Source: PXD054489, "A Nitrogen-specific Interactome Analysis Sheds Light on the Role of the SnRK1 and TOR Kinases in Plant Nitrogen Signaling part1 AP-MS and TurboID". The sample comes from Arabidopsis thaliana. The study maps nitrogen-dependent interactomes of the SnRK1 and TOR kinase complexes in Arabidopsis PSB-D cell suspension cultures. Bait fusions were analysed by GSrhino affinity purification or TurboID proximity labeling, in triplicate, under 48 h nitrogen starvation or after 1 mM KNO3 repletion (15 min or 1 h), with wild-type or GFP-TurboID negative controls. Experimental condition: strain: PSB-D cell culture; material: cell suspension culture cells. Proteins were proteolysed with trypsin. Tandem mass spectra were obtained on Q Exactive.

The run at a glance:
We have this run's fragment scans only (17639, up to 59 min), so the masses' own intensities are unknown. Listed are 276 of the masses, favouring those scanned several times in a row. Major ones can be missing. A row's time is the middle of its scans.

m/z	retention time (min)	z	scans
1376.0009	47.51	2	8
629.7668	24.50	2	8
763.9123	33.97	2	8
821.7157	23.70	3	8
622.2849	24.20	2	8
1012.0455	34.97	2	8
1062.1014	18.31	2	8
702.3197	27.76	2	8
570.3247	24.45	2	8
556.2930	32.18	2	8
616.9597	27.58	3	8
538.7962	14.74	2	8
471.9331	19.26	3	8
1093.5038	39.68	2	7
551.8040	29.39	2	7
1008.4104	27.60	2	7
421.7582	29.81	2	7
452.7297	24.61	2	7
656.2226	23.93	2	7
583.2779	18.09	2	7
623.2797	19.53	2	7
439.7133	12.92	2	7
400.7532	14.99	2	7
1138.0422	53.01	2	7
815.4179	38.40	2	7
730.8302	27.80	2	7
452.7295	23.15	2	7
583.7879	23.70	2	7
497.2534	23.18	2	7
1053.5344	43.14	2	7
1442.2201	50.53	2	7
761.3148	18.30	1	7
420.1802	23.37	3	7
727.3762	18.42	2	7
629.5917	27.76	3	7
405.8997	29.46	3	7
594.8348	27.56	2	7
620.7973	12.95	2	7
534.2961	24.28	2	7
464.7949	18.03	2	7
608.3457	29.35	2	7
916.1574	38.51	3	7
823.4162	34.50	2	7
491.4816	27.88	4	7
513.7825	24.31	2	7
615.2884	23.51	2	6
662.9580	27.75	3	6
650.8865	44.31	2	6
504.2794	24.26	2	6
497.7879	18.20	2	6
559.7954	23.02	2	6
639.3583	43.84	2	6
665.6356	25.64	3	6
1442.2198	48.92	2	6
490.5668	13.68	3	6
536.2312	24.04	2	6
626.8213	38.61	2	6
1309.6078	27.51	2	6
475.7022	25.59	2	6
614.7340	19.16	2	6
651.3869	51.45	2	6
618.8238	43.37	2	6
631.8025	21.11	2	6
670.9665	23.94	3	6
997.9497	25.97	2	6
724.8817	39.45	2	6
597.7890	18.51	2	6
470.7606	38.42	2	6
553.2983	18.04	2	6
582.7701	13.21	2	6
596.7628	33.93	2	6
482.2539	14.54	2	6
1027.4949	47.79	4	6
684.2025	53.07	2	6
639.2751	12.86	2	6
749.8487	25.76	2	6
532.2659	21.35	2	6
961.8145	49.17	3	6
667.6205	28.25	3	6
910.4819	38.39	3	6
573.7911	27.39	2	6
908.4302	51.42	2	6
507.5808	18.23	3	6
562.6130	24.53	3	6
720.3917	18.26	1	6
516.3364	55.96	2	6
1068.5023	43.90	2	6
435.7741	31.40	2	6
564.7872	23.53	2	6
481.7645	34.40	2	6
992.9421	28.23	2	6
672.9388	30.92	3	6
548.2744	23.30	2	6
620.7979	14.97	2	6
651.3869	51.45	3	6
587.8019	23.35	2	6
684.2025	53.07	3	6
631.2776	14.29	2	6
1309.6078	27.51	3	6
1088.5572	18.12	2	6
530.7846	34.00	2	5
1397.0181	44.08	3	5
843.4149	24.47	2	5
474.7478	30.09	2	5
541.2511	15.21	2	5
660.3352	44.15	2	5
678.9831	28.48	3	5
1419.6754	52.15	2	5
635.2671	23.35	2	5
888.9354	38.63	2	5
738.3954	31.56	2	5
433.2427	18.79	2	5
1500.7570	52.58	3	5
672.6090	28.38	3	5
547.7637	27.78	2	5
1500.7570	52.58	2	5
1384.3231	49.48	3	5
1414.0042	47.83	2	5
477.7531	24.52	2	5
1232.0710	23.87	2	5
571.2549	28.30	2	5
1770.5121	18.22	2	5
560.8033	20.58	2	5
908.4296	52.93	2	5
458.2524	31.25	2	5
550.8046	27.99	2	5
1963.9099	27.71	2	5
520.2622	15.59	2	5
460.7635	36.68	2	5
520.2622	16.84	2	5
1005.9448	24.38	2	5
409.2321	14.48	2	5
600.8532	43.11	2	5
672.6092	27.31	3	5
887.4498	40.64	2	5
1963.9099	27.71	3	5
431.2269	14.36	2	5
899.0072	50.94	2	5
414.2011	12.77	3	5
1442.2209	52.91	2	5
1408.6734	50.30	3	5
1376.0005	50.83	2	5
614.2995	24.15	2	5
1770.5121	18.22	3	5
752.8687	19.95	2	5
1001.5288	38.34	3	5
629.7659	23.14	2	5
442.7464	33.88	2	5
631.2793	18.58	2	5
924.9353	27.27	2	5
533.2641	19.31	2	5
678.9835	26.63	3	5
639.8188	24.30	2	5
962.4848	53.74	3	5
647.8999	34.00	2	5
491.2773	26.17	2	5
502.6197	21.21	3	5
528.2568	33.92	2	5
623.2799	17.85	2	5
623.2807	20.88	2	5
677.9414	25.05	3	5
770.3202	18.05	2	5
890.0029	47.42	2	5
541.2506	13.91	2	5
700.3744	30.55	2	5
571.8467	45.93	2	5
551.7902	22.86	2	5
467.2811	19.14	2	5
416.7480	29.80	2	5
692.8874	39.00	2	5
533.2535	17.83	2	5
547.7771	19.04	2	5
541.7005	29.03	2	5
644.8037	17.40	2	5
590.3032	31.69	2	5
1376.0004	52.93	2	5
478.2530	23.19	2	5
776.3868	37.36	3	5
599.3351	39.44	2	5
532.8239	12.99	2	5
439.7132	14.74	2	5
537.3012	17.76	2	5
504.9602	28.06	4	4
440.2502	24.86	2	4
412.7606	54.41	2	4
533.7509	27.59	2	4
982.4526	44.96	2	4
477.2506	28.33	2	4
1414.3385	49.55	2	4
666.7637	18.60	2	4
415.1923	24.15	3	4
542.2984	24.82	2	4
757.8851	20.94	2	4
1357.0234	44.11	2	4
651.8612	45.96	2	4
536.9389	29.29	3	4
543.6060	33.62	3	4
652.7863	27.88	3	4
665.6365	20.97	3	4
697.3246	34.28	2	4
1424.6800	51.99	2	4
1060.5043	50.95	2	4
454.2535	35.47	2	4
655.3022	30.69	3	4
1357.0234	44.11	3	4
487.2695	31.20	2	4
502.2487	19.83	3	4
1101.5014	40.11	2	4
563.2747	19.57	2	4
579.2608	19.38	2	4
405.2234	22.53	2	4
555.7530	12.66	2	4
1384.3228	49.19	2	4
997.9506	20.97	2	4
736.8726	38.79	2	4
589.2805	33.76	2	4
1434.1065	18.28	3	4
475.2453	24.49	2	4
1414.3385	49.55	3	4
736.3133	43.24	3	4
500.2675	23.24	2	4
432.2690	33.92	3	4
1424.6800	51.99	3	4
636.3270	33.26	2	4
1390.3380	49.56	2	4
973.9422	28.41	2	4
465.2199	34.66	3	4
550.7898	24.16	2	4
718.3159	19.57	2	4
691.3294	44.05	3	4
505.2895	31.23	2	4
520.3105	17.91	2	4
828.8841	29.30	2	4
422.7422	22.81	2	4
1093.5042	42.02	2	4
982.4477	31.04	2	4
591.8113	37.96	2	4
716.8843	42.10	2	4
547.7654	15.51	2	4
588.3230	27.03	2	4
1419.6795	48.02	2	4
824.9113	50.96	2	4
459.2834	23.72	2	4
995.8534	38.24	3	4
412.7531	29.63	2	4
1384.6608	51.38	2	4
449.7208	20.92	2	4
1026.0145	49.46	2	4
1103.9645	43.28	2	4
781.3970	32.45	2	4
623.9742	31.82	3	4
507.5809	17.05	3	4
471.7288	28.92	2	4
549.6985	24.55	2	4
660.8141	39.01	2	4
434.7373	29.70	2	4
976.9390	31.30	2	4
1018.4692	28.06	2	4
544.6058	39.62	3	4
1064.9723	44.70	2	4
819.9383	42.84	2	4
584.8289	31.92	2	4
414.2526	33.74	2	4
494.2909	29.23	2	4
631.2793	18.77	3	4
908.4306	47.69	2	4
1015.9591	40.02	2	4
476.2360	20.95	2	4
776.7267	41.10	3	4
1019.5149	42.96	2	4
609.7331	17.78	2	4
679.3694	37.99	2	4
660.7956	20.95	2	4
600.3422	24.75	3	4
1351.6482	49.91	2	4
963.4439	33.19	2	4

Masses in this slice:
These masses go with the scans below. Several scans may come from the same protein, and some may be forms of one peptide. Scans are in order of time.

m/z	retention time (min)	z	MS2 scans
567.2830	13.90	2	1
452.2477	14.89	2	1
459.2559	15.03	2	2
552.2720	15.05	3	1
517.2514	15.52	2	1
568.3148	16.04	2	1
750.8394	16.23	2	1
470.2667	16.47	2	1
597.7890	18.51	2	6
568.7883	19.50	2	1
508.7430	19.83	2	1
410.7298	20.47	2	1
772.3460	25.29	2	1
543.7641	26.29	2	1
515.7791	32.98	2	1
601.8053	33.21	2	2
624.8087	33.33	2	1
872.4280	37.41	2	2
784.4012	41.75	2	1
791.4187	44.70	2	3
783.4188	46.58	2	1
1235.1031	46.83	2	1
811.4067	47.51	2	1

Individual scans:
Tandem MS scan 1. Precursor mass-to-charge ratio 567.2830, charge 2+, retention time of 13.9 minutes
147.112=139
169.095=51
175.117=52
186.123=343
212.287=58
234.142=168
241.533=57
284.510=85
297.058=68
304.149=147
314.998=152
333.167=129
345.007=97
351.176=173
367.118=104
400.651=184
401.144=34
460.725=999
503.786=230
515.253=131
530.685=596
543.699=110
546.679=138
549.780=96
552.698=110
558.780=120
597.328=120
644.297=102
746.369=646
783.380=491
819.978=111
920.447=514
Candidate: NVHGEVYTSK
Probability: 98%
Not ruled out: none
From: NADP-dependent oxidoreductase domain-containing protein (At1g59960, A0A654EL92)
Peak assignments:
mz,ion
460.725,y8++
920.447,y8
783.380,y7
186.123,a2
351.176,b3
234.142,y2
147.112,y1
333.167,b3-H2O
597.328,y5
558.780,precursor-NH3++

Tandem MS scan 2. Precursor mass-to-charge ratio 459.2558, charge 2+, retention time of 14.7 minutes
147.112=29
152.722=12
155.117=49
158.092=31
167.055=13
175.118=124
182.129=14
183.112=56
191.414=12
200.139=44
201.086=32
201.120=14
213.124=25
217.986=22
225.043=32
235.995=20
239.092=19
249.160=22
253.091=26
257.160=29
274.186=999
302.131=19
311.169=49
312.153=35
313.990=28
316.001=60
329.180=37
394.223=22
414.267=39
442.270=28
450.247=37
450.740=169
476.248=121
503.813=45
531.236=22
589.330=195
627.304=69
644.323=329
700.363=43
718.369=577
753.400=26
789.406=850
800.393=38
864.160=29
Candidate: KAEISDVR
Probability: 99%
Not ruled out: none
From: a variant or close relative of Protein kinase domain-containing protein (AN1_LOCUS6378, A0A654EQ67)
Peak assignments:
mz,ion
274.186,y2
789.406,y7
718.369,y6
644.323,b6
589.330,y5
450.740,precursor-NH3++
175.118,y1
476.248,y4
183.112,b2-NH3
311.169,b3-H2O
200.139,b2
700.363,y6-H2O
450.247,precursor-H2O++
329.180,b3
312.153,b3-NH3
201.086,internal-AE
158.092,y1-NH3
257.160,y2-NH3
213.124,b4-NH3++
302.131,internal-SDV
182.129,b2-H2O
201.120,internal-IS

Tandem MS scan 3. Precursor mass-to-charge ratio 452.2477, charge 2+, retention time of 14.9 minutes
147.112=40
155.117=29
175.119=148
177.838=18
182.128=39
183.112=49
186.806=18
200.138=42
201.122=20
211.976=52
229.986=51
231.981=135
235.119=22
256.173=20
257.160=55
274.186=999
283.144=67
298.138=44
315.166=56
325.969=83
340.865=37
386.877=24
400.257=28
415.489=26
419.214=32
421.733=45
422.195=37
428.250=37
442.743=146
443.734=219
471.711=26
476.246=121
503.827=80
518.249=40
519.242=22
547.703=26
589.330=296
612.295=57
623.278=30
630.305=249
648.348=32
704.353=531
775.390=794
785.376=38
Candidate: KADISDVR
Probability: 99%
Not ruled out: none
From: Protein kinase domain-containing protein (AN1_LOCUS6378, A0A654EQ67)
Peak assignments:
mz,ion
274.186,y2
775.390,y7
704.353,y6
589.330,y5
630.305,b6
443.734,precursor-NH3++
175.119,y1
476.246,y4
612.295,b6-H2O
315.166,b3
257.160,y2-NH3
183.112,b2-NH3
298.138,b3-NH3
200.138,b2
182.128,b2-H2O
428.250,b4
400.257,a4
201.122,internal-IS

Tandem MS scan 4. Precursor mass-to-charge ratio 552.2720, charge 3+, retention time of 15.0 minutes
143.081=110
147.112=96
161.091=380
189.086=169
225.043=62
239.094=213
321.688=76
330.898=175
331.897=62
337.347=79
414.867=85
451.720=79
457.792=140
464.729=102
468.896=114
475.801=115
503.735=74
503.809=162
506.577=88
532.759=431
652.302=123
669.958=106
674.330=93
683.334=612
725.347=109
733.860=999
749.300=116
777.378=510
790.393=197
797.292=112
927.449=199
Candidate: TSTTTVHHAINESEK
Probability: 99%
Not ruled out: none
From: Fimbrin-5 (FIM5, Q9FKI0)
Peak assignments:
mz,ion
733.860,y13++
683.334,y12++
777.378,y14++
532.759,y9++
161.091,a2
927.449,y8
790.393,y7
189.086,b2
725.347,y13-NH3++
147.112,y1
674.330,y12-H2O++

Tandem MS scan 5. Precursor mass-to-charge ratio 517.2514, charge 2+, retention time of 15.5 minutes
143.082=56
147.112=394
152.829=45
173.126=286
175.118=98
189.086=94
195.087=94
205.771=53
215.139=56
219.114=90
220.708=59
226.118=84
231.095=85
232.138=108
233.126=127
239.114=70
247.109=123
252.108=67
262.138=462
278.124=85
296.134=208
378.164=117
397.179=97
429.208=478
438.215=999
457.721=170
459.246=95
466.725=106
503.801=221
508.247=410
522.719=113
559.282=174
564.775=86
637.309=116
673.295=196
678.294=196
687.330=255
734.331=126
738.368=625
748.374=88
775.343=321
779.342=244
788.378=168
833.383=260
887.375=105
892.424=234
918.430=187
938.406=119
Candidate: TGHTEFVDK
Probability: 99%
Not ruled out: none
From: ubiquitinyl hydrolase 1 (AT9943_LOCUS350, A0A7G2DRW9)
Peak assignments:
mz,ion
438.215,y7++
738.368,y6
429.208,y7-H2O++
262.138,y2
508.247,precursor-H2O++
147.112,y1
296.134,b3
673.295,b6
457.721,y8-H2O++
378.164,internal-TEF
637.309,y5
466.725,y8++
887.375,b8
397.179,b4
195.087,internal-GH
278.124,b3-H2O
231.095,internal-TE
239.114,internal-HT

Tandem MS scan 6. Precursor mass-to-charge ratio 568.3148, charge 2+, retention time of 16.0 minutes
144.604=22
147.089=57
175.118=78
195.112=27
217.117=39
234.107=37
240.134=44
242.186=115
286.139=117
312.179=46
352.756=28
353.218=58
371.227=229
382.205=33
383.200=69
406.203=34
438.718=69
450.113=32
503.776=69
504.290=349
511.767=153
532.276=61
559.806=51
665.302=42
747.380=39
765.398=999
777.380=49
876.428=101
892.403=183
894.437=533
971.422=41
Candidate: IKEPNEIHR
Probability: 99%
Not ruled out: none
From: Protein kinase domain-containing protein (AN1_LOCUS6378, A0A654EQ67)
Peak assignments:
mz,ion
765.398,y6
894.437,y7
371.227,b3
511.767,y8++
242.186,b2
876.428,y7-H2O
175.118,y1
438.718,y7-H2O++
383.200,y6++
353.218,b3-H2O
559.806,precursor-NH3++
312.179,y2
747.380,y6-H2O

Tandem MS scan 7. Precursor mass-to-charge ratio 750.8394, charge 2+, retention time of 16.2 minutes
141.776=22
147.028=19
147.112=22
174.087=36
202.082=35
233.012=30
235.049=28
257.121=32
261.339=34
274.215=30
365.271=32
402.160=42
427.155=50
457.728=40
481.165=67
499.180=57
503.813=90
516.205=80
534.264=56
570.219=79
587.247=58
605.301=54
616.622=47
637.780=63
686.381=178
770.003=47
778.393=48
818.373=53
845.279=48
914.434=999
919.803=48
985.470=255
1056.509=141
Candidate: NSGDAAAPPDAHSYK
Probability: 99%
Not ruled out: none
From: Protein kinase domain-containing protein (AN1_LOCUS6378, A0A654EQ67)
Peak assignments:
mz,ion
914.434,y8
985.470,y9
1056.509,y10
516.205,b6
570.219,b7-NH3
587.247,b7
499.180,b6-NH3
534.264,y4
605.301,y5
427.155,b5-H2O
457.728,y8++
174.087,a2
202.082,b2
147.112,y1

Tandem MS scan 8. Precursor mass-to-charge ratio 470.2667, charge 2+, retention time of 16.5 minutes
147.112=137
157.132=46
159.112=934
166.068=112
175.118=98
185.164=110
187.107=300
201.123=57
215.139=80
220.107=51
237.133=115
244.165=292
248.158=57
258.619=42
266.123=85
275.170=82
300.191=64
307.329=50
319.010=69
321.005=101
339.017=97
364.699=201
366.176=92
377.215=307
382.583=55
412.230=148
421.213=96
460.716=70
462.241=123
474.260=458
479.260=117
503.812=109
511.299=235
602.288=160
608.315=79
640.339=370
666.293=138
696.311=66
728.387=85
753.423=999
Candidate: SVIEVHQK
Probability: 99%
Not ruled out: none
From: Pleckstrin homology (PH) domain-containing protein (DL4605C, F4JNE2)
Peak assignments:
mz,ion
753.423,y6
159.112,a2
640.339,y5
377.215,y6++
187.107,b2
511.299,y4
412.230,y3
147.112,y1
479.260,internal-IEVH
237.133,internal-VH
366.176,internal-EVH
266.123,internal-HQ
275.170,y2
300.191,b3

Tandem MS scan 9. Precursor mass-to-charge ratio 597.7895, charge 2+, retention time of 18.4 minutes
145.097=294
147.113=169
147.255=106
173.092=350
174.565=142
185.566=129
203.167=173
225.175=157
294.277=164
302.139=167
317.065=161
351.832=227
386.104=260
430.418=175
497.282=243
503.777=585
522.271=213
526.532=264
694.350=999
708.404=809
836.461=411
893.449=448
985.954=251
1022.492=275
Candidate: TAEAQGAYEVR
Probability: 55%
Not ruled out: none
From: Uncharacterized protein T13M11.5 (T13M11.5, Q9SYA5), if the peptide is right
Peak assignments:
mz,ion
694.350,y6
893.449,y8
173.092,b2
145.097,a2
1022.492,y9
302.139,b3

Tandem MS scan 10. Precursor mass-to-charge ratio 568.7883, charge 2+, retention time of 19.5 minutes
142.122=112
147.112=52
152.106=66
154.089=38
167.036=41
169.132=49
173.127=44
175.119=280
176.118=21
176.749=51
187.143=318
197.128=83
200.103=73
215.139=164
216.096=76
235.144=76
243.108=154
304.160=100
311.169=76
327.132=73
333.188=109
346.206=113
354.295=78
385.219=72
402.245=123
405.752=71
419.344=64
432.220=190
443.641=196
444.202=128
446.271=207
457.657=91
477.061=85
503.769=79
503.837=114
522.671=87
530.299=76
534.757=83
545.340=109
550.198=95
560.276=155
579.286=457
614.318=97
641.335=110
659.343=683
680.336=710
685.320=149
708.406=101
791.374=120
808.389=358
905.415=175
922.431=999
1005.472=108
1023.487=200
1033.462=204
Candidate: LTNQTFQER
Probability: 99%
Not ruled out: none
From: ubiquitinyl hydrolase 1 (AT9943_LOCUS350, A0A7G2DRW9)
Peak assignments:
mz,ion
922.431,y7
680.336,y5
579.286,y4
808.389,y6
187.143,a2
175.119,y1
1023.487,y8
432.220,y3
905.415,y7-NH3
215.139,b2
560.276,precursor-NH3++
243.108,internal-NQ
791.374,y6-NH3
1005.472,y8-H2O
304.160,y2
197.128,b2-H2O
216.096,internal-TN
311.169,b3-H2O

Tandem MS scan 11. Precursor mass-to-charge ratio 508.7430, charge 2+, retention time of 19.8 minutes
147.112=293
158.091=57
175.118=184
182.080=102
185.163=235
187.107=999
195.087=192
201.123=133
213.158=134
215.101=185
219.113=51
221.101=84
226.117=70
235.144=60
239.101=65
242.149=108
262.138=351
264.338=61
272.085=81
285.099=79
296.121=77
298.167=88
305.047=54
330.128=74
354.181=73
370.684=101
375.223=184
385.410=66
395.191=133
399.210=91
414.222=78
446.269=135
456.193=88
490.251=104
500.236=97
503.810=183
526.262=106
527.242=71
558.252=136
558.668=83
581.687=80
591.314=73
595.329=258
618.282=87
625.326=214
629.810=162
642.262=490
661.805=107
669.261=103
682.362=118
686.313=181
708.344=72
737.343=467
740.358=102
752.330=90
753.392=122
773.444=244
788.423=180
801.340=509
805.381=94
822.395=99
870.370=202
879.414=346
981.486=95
Candidate: HGNFADIDK
Probability: 99%
Not ruled out: none
From: Protein kinase domain-containing protein (AN1_LOCUS6378, A0A654EQ67)
Peak assignments:
mz,ion
642.262,b6
737.343,b7-H2O
262.138,y2
879.414,y8
147.112,y1
870.370,b8
195.087,b2
375.223,y3
490.251,y4
822.395,y7
456.193,b4
708.344,y6
Probably co-isolated: M(ox)HPAESVASPVSHR, 3+, precursor 507.58. Ions: y1 175.118, b2 285.099, y3 399.210, y5 595.329, b6 669.261, y6 682.362, y7 753.392

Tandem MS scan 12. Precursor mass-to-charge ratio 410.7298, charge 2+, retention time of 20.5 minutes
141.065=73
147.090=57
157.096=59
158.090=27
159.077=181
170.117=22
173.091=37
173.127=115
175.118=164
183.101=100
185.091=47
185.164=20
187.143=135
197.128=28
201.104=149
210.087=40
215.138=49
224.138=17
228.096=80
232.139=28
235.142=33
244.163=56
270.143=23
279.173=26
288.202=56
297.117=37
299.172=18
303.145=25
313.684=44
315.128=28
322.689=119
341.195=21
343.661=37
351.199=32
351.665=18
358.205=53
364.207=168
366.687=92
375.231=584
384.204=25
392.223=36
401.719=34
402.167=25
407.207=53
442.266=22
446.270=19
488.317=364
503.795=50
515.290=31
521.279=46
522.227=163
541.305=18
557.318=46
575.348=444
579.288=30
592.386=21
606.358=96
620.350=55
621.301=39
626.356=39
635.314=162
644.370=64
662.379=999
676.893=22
Candidate: GTSSISIR
Probability: 99%
Not ruled out: none
From: Microtubule-associated protein 70-1 (MAP70.1, Q9C9X0)
Peak assignments:
mz,ion
662.379,y6
375.231,y3
575.348,y5
488.317,y4
159.077,b2
175.118,y1
322.689,y6-H2O++
228.096,b3-H2O
141.065,b2-H2O
644.370,y6-H2O
288.202,y2
358.205,y3-NH3
401.719,precursor-H2O++
315.128,b4-H2O
158.090,y1-NH3
279.173,y5-H2O++

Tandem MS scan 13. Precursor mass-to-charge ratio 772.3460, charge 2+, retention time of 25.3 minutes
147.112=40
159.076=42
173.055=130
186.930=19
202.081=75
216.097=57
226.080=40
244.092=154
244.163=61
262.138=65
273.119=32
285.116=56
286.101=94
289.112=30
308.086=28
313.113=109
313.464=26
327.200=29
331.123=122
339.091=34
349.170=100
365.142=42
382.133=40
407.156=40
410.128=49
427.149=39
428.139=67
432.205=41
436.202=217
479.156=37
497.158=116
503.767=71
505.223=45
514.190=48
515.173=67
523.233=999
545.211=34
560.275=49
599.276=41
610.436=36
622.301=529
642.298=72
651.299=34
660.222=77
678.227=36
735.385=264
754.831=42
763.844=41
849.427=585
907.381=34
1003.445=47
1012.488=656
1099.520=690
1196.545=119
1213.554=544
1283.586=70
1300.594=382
Candidate: GDASNSYNLVSSSDK
Probability: 99%
Not ruled out: none
From: Protein kinase domain-containing protein (AN1_LOCUS6378, A0A654EQ67)
Peak assignments:
mz,ion
523.233,y5
1099.520,y10
1012.488,y9
849.427,y8
1213.554,y11
622.301,y6
1300.594,y12
735.385,y7
436.202,y4
244.092,b3
173.055,b2
331.123,b4
1196.545,y11-NH3
313.113,b4-H2O
349.170,y3
202.081,internal-SN
515.173,b6-NH3
428.139,b5-NH3
262.138,y2
216.097,a3
514.190,b6-H2O
1003.445,b10-H2O
505.223,y5-H2O
159.076,internal-AS
365.142,internal-NSY
147.112,y1
226.080,b3-H2O
678.227,b7-NH3
273.119,internal-ASN
289.112,internal-SNS
327.200,internal-NLV

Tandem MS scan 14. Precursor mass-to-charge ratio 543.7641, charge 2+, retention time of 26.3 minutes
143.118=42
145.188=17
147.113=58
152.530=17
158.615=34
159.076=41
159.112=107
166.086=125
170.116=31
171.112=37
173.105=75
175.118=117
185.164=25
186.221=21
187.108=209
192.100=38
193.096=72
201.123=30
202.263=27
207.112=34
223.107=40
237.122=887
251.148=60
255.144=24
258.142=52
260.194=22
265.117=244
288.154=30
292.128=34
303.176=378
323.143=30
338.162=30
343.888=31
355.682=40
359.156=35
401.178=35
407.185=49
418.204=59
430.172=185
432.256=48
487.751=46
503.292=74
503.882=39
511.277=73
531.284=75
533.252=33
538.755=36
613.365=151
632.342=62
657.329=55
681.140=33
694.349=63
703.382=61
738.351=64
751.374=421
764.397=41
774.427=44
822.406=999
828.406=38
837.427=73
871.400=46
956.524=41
Candidate: TYAGYLDQR
Probability: 99%
Not ruled out: none
From: Putative clathrin assembly protein At2g25430 (At2g25430, Q8LF20)
Peak assignments:
mz,ion
822.406,y7
237.122,a2
751.374,y6
303.176,y2
265.117,b2
175.118,y1
531.284,y4
694.349,y5
418.204,y3
401.178,y3-NH3
292.128,internal-YAG

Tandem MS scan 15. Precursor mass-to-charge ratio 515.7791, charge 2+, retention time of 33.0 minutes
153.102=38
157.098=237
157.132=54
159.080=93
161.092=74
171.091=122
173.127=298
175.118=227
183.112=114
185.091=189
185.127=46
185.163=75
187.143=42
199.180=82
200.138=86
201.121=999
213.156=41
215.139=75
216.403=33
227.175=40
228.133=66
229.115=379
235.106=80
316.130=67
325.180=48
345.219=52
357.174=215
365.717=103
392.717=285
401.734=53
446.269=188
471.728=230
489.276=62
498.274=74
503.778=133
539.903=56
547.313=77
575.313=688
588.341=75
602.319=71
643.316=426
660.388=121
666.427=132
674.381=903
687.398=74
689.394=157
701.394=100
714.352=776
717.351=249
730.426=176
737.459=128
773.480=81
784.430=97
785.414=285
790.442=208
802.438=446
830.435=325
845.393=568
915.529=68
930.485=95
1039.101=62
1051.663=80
Candidate: DLQVESLAR
Probability: 98%
Not ruled out: none
From: Cysteine proteinase inhibitor 1 (CYS1, Q945Q1)
Peak assignments:
mz,ion
201.121,a2
674.381,y6
575.313,y5
802.438,y7
229.115,b2
392.717,y7-H2O++
785.414,b7
175.118,y1
357.174,b3
446.269,y4
784.430,y7-H2O
200.138,internal-QV-CO
915.529,y8
228.133,internal-QV
157.132,internal-LA-CO
185.127,internal-LA

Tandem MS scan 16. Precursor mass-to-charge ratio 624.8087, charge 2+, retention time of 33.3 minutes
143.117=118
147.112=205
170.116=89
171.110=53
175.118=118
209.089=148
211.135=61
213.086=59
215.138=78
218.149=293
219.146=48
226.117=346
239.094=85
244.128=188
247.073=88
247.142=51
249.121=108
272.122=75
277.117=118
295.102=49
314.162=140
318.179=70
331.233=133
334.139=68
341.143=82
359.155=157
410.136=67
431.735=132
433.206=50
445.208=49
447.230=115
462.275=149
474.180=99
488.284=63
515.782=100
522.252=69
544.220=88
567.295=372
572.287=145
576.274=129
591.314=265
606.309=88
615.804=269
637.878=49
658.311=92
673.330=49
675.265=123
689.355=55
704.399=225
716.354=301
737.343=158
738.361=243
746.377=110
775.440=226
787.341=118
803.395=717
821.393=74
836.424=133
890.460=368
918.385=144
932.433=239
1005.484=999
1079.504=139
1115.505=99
Candidate: DKDDAIEMLAK
Probability: 99%
Not ruled out: none
From: Microtubule-associated protein 70-1 (MAP70.1, Q9C9X0) (or a close relative)
Peak assignments:
mz,ion
1005.484,y9
567.295,y10++
890.460,y8
226.117,b2-H2O
218.149,y2
615.804,precursor-H2O++
591.314,y5
775.440,y7
704.399,y6
147.112,y1
244.128,b2
359.155,b3
462.275,y4
918.385,b8
331.233,y3
787.341,b7
474.180,b4
341.143,b3-H2O
445.208,internal-AIEM

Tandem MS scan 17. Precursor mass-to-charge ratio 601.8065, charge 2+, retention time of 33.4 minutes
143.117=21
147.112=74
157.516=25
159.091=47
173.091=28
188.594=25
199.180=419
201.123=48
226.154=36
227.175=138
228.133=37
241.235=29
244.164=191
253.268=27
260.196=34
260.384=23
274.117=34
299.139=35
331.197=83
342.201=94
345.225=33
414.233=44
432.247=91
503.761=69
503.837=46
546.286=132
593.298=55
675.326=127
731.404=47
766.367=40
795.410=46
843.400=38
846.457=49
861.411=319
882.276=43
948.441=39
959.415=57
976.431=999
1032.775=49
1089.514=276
Candidate: ILDWENTSPK
Probability: 99%
Not ruled out: none
From: Aconitate hydratase 1 (ACO1, Q42560)
Peak assignments:
mz,ion
976.431,y8
199.180,a2
861.411,y7
1089.514,y9
244.164,y2
227.175,b2
546.286,y5
675.326,y6
342.201,b3
432.247,y4
331.197,y3
147.112,y1
959.415,y8-NH3
593.298,precursor-NH3++
159.091,W immonium
414.233,y4-H2O
843.400,y7-H2O
226.154,y2-H2O

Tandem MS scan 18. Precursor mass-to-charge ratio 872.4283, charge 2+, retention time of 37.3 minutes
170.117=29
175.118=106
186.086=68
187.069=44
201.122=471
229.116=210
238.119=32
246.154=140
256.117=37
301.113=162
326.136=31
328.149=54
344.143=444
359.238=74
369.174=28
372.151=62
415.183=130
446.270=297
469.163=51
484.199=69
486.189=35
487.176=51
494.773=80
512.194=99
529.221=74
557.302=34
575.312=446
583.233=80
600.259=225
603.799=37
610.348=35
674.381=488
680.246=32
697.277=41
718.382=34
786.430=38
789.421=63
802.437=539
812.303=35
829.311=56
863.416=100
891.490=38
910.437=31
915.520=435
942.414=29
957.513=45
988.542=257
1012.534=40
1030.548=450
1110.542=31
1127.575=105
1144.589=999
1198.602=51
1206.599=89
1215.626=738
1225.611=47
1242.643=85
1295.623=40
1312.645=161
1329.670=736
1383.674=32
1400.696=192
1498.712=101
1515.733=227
Compared with scan 15, this peptide measures about 713.30 Da heavier. The peaks in common include that scan's b2, y1, y4, y5, y6, y7 and y8.
Candidate: DIDANANDLQVESLAR
Probability: 99%
Not ruled out: none
From: Cysteine proteinase inhibitor 1 (CYS1, Q945Q1)
Peak assignments:
mz,ion
1144.589,y10
1215.626,y11
1329.670,y12
802.437,y7
674.381,y6
201.122,a2
1030.548,y9
575.312,y5
344.143,b3
915.520,y8
446.270,y4
1515.733,y14
600.259,b6
229.116,b2
1400.696,y13
301.113,internal-DAN
1312.645,y12-NH3
246.154,y2
415.183,b4
175.118,y1
863.416,precursor-H2O++
512.194,b5-NH3
583.233,b6-NH3
359.238,y3
529.221,b5
186.086,internal-AN
372.151,internal-DANA
1198.602,y11-NH3
187.069,internal-DA
697.277,b7-NH3
1012.534,y9-H2O
812.303,b8-NH3
557.302,y5-H2O
1383.674,y13-NH3
326.136,b3-H2O
942.414,b9

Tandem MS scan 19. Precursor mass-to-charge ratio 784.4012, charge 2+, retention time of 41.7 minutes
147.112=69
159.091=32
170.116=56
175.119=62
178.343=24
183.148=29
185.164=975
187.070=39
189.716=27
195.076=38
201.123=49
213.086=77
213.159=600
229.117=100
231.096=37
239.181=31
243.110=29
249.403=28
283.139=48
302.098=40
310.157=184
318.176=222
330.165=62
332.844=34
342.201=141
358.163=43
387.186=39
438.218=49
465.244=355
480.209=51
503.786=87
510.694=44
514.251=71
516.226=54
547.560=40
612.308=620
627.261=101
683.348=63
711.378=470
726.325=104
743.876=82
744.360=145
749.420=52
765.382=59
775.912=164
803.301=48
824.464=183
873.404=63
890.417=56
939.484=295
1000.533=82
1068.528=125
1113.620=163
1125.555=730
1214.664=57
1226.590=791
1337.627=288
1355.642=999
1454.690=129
Candidate: IVETGEDIVFFGNK
Probability: 99%
Not ruled out: none
From: Protein kinase domain-containing protein (AN1_LOCUS6378, A0A654EQ67)
Peak assignments:
mz,ion
1355.642,y12
185.164,a2
1226.590,y11
1125.555,y10
612.308,y5
213.159,b2
711.378,y6
465.244,y4
939.484,y8
1337.627,y12-H2O
318.176,y3
824.464,y7
342.201,b3
1454.690,y13
1068.528,y9
726.325,b7-H2O
229.117,internal-VE
213.086,internal-ET-H2O
147.112,y1
330.165,internal-VET
201.123,internal-VE-CO
302.098,internal-GED
187.070,internal-GE
387.186,internal-VETG
231.096,internal-ET

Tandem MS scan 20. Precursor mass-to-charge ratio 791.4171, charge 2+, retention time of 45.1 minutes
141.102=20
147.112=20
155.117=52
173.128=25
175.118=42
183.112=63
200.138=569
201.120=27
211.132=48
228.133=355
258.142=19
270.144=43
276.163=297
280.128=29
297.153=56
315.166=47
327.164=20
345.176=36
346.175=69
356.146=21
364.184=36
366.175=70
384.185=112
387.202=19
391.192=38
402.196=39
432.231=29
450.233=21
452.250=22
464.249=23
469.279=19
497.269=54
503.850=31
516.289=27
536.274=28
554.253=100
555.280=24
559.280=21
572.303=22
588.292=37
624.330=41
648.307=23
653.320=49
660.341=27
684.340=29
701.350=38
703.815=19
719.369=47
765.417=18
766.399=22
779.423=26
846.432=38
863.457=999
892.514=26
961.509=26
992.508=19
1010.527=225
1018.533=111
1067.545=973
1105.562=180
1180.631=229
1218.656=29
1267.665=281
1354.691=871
Candidate: NISSLGFPLVYDTR
Probability: 99%
Not ruled out: none
From: Protein kinase domain-containing protein (AN1_LOCUS6378, A0A654EQ67)
Peak assignments:
mz,ion
863.457,y7
1067.545,y9
1354.691,y12
200.138,a2
228.133,b2
276.163,y2
1267.665,y11
1180.631,y10
1010.527,y8
384.185,b4-H2O
554.253,y4
297.153,b3-H2O
497.269,b5-H2O
653.320,y5
315.166,b3
719.369,b7
175.118,y1
402.196,b4
846.432,y7-NH3
391.192,y3
701.350,b7-H2O
345.176,internal-SSLG
432.231,y7++
555.280,b6-NH3
766.399,y6
572.303,b6
258.142,internal-SLG
992.508,y8-H2O
Probably co-isolated: LSYLSGVTIMEAAAR, 2+, precursor 791.42. Ions: b3 364.184, y6 648.307, y9 961.509, y10 1018.533, y11 1105.562

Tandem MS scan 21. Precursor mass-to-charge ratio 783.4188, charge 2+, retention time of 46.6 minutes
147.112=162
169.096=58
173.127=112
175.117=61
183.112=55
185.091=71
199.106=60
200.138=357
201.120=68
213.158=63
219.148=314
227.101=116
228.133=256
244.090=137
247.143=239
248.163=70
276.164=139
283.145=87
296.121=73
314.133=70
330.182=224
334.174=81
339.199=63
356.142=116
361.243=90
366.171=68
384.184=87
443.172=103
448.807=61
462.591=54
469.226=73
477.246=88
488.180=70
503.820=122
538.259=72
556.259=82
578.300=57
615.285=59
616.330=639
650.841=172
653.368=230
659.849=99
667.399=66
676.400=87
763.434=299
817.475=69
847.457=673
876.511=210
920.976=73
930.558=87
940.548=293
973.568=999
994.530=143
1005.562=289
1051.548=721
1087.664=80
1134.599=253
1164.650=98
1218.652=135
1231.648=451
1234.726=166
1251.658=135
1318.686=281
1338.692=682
Candidate: NISSLGFPLVFDTR
Probability: 99%
Not ruled out: none
From: a variant or close relative of Protein kinase domain-containing protein (AN1_LOCUS6378, A0A654EQ67)
Peak assignments:
mz,ion
1051.548,y9
1338.692,y12
847.457,y7
200.138,a2
228.133,b2
994.530,y8
276.164,y2
1251.658,y11
384.184,b4-H2O
538.259,y4
175.117,y1
Probably co-isolated: VFSPEEISAMILTK, 2+, precursor 782.92. Ions: y1 147.112, b2 247.143, b3 334.174, y3 361.243, y6 676.400, y7 763.434, y8 876.511, y9 1005.562, y10 1134.599, y11 1231.648, y12 1318.686

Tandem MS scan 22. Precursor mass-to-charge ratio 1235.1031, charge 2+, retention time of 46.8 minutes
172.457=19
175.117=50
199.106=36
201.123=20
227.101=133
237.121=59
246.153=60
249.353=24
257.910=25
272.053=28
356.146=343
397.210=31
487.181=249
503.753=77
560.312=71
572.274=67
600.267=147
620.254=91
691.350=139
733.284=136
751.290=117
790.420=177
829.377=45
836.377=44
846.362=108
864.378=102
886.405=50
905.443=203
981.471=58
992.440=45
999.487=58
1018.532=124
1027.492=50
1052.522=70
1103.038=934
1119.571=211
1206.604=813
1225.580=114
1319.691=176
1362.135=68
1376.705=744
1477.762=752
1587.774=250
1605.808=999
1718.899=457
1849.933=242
Candidate: TYPEEMIQTGISTIDVMNSIAR
Probability: 99%
Not ruled out: none
From: V-type proton ATPase subunit B3 (VHA-B3, Q8W4E2) (or a close relative)
Peak assignments:
mz,ion
1605.808,y15
1103.038,y20++
1206.604,y11
1477.762,y14
1376.705,y13
1718.899,y16
487.181,internal-PEEM
1849.933,y17
1119.571,y10
905.443,y8
790.420,y7
1319.691,y12
600.267,internal-PEEMI
691.350,y6
733.284,b6-H2O
227.101,internal-PE
1018.532,y9
751.290,b6
846.362,b7-H2O
864.378,b7
620.254,b5
560.312,y5
246.153,y2
237.121,a2
981.471,y18-NH3++
175.117,y1
992.440,b8
836.377,a7
199.106,internal-PE-CO
201.123,internal-IS

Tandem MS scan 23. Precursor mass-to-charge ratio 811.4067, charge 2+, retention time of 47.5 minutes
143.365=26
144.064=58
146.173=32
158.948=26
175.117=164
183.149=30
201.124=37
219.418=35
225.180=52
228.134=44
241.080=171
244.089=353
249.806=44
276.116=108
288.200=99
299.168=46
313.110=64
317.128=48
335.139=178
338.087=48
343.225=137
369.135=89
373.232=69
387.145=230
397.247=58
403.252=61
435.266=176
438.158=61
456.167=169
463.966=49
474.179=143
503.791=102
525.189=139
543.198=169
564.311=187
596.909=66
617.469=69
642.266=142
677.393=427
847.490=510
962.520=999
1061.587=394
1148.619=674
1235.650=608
Candidate: (ac)-TDQSSVDGILEFLR
Probability: 99%
Not ruled out: none
From: Protein kinase domain-containing protein (AN1_LOCUS6378, A0A654EQ67)
Peak assignments:
mz,ion
962.520,y8
1148.619,y10
1235.650,y11
847.490,y7
677.393,y5
1061.587,y9
244.089,internal-DQ
387.145,b3
564.311,y4
435.266,y3
241.080,b2-H2O
543.198,b5-H2O
456.167,b4-H2O
175.117,y1
474.179,b4
642.266,b6-H2O
288.200,y2
369.135,b3-H2O
144.064,b1

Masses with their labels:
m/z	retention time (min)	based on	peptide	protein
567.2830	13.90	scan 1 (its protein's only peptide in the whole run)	NVHGEVYTSK	NADP-dependent oxidoreductase domain-containing protein (A0A654EL92) (rests on one peptide)
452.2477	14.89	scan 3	KADISDVR	Protein kinase domain-containing protein (A0A654EQ67)
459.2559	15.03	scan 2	KAEISDVR	a variant or close relative of Protein kinase domain-containing protein (A0A654EQ67)
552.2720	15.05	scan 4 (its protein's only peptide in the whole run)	TSTTTVHHAINESEK	FIM5 (rests on one peptide)
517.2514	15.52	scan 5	TGHTEFVDK	ubiquitinyl hydrolase 1 (A0A7G2DRW9)
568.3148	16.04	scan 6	IKEPNEIHR	Protein kinase domain-containing protein (A0A654EQ67)
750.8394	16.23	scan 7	NSGDAAAPPDAHSYK	Protein kinase domain-containing protein (A0A654EQ67)
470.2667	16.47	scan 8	SVIEVHQK	Pleckstrin homology (PH) domain-containing protein (F4JNE2)
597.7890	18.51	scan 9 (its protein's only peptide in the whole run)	TAEAQGAYEVR (uncertain)	T13M11.5, if the peptide is right (rests on one peptide)
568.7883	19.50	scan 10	LTNQTFQER	ubiquitinyl hydrolase 1 (A0A7G2DRW9)
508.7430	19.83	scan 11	HGNFADIDK	Protein kinase domain-containing protein (A0A654EQ67)
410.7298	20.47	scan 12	GTSSISIR	MAP70.1
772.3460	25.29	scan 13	GDASNSYNLVSSSDK	Protein kinase domain-containing protein (A0A654EQ67)
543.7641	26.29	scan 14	TYAGYLDQR	At2g25430
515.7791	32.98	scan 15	DLQVESLAR	CYS1
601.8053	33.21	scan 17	ILDWENTSPK	ACO1
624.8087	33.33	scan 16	DKDDAIEMLAK	MAP70.1 (or a close relative)
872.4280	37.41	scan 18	DIDANANDLQVESLAR	CYS1
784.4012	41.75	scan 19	IVETGEDIVFFGNK	Protein kinase domain-containing protein (A0A654EQ67)
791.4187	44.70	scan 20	NISSLGFPLVYDTR	Protein kinase domain-containing protein (A0A654EQ67)
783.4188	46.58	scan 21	NISSLGFPLVFDTR	a variant or close relative of Protein kinase domain-containing protein (A0A654EQ67)
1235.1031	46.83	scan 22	TYPEEMIQTGISTIDVMNSIAR	VHA-B3 (or a close relative)
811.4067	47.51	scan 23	(ac)-TDQSSVDGILEFLR	Protein kinase domain-containing protein (A0A654EQ67)

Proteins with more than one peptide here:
- Scans 2, 3, 6, 7, 11, 13, 19, 20, 21 and 23: 10 peptides of Protein kinase domain-containing protein (AN1_LOCUS6378, A0A654EQ67) or of its close relatives.
- Scans 5 and 10: 2 peptides of ubiquitinyl hydrolase 1 (AT9943_LOCUS350, A0A7G2DRW9). These scans cover residues 1072-1080 and 1356-1364 of its 1420 residues.
- Scans 12 and 16: 2 peptides of Microtubule-associated protein 70-1 (MAP70.1, Q9C9X0). These scans cover residues 386-393 and 541-551 of its 622 residues. 1 of the peptides could also come from a close relative.
- Scans 15 and 18: 2 peptides of Cysteine proteinase inhibitor 1 (CYS1, Q945Q1). These scans cover residues 15-30 of its 101 residues.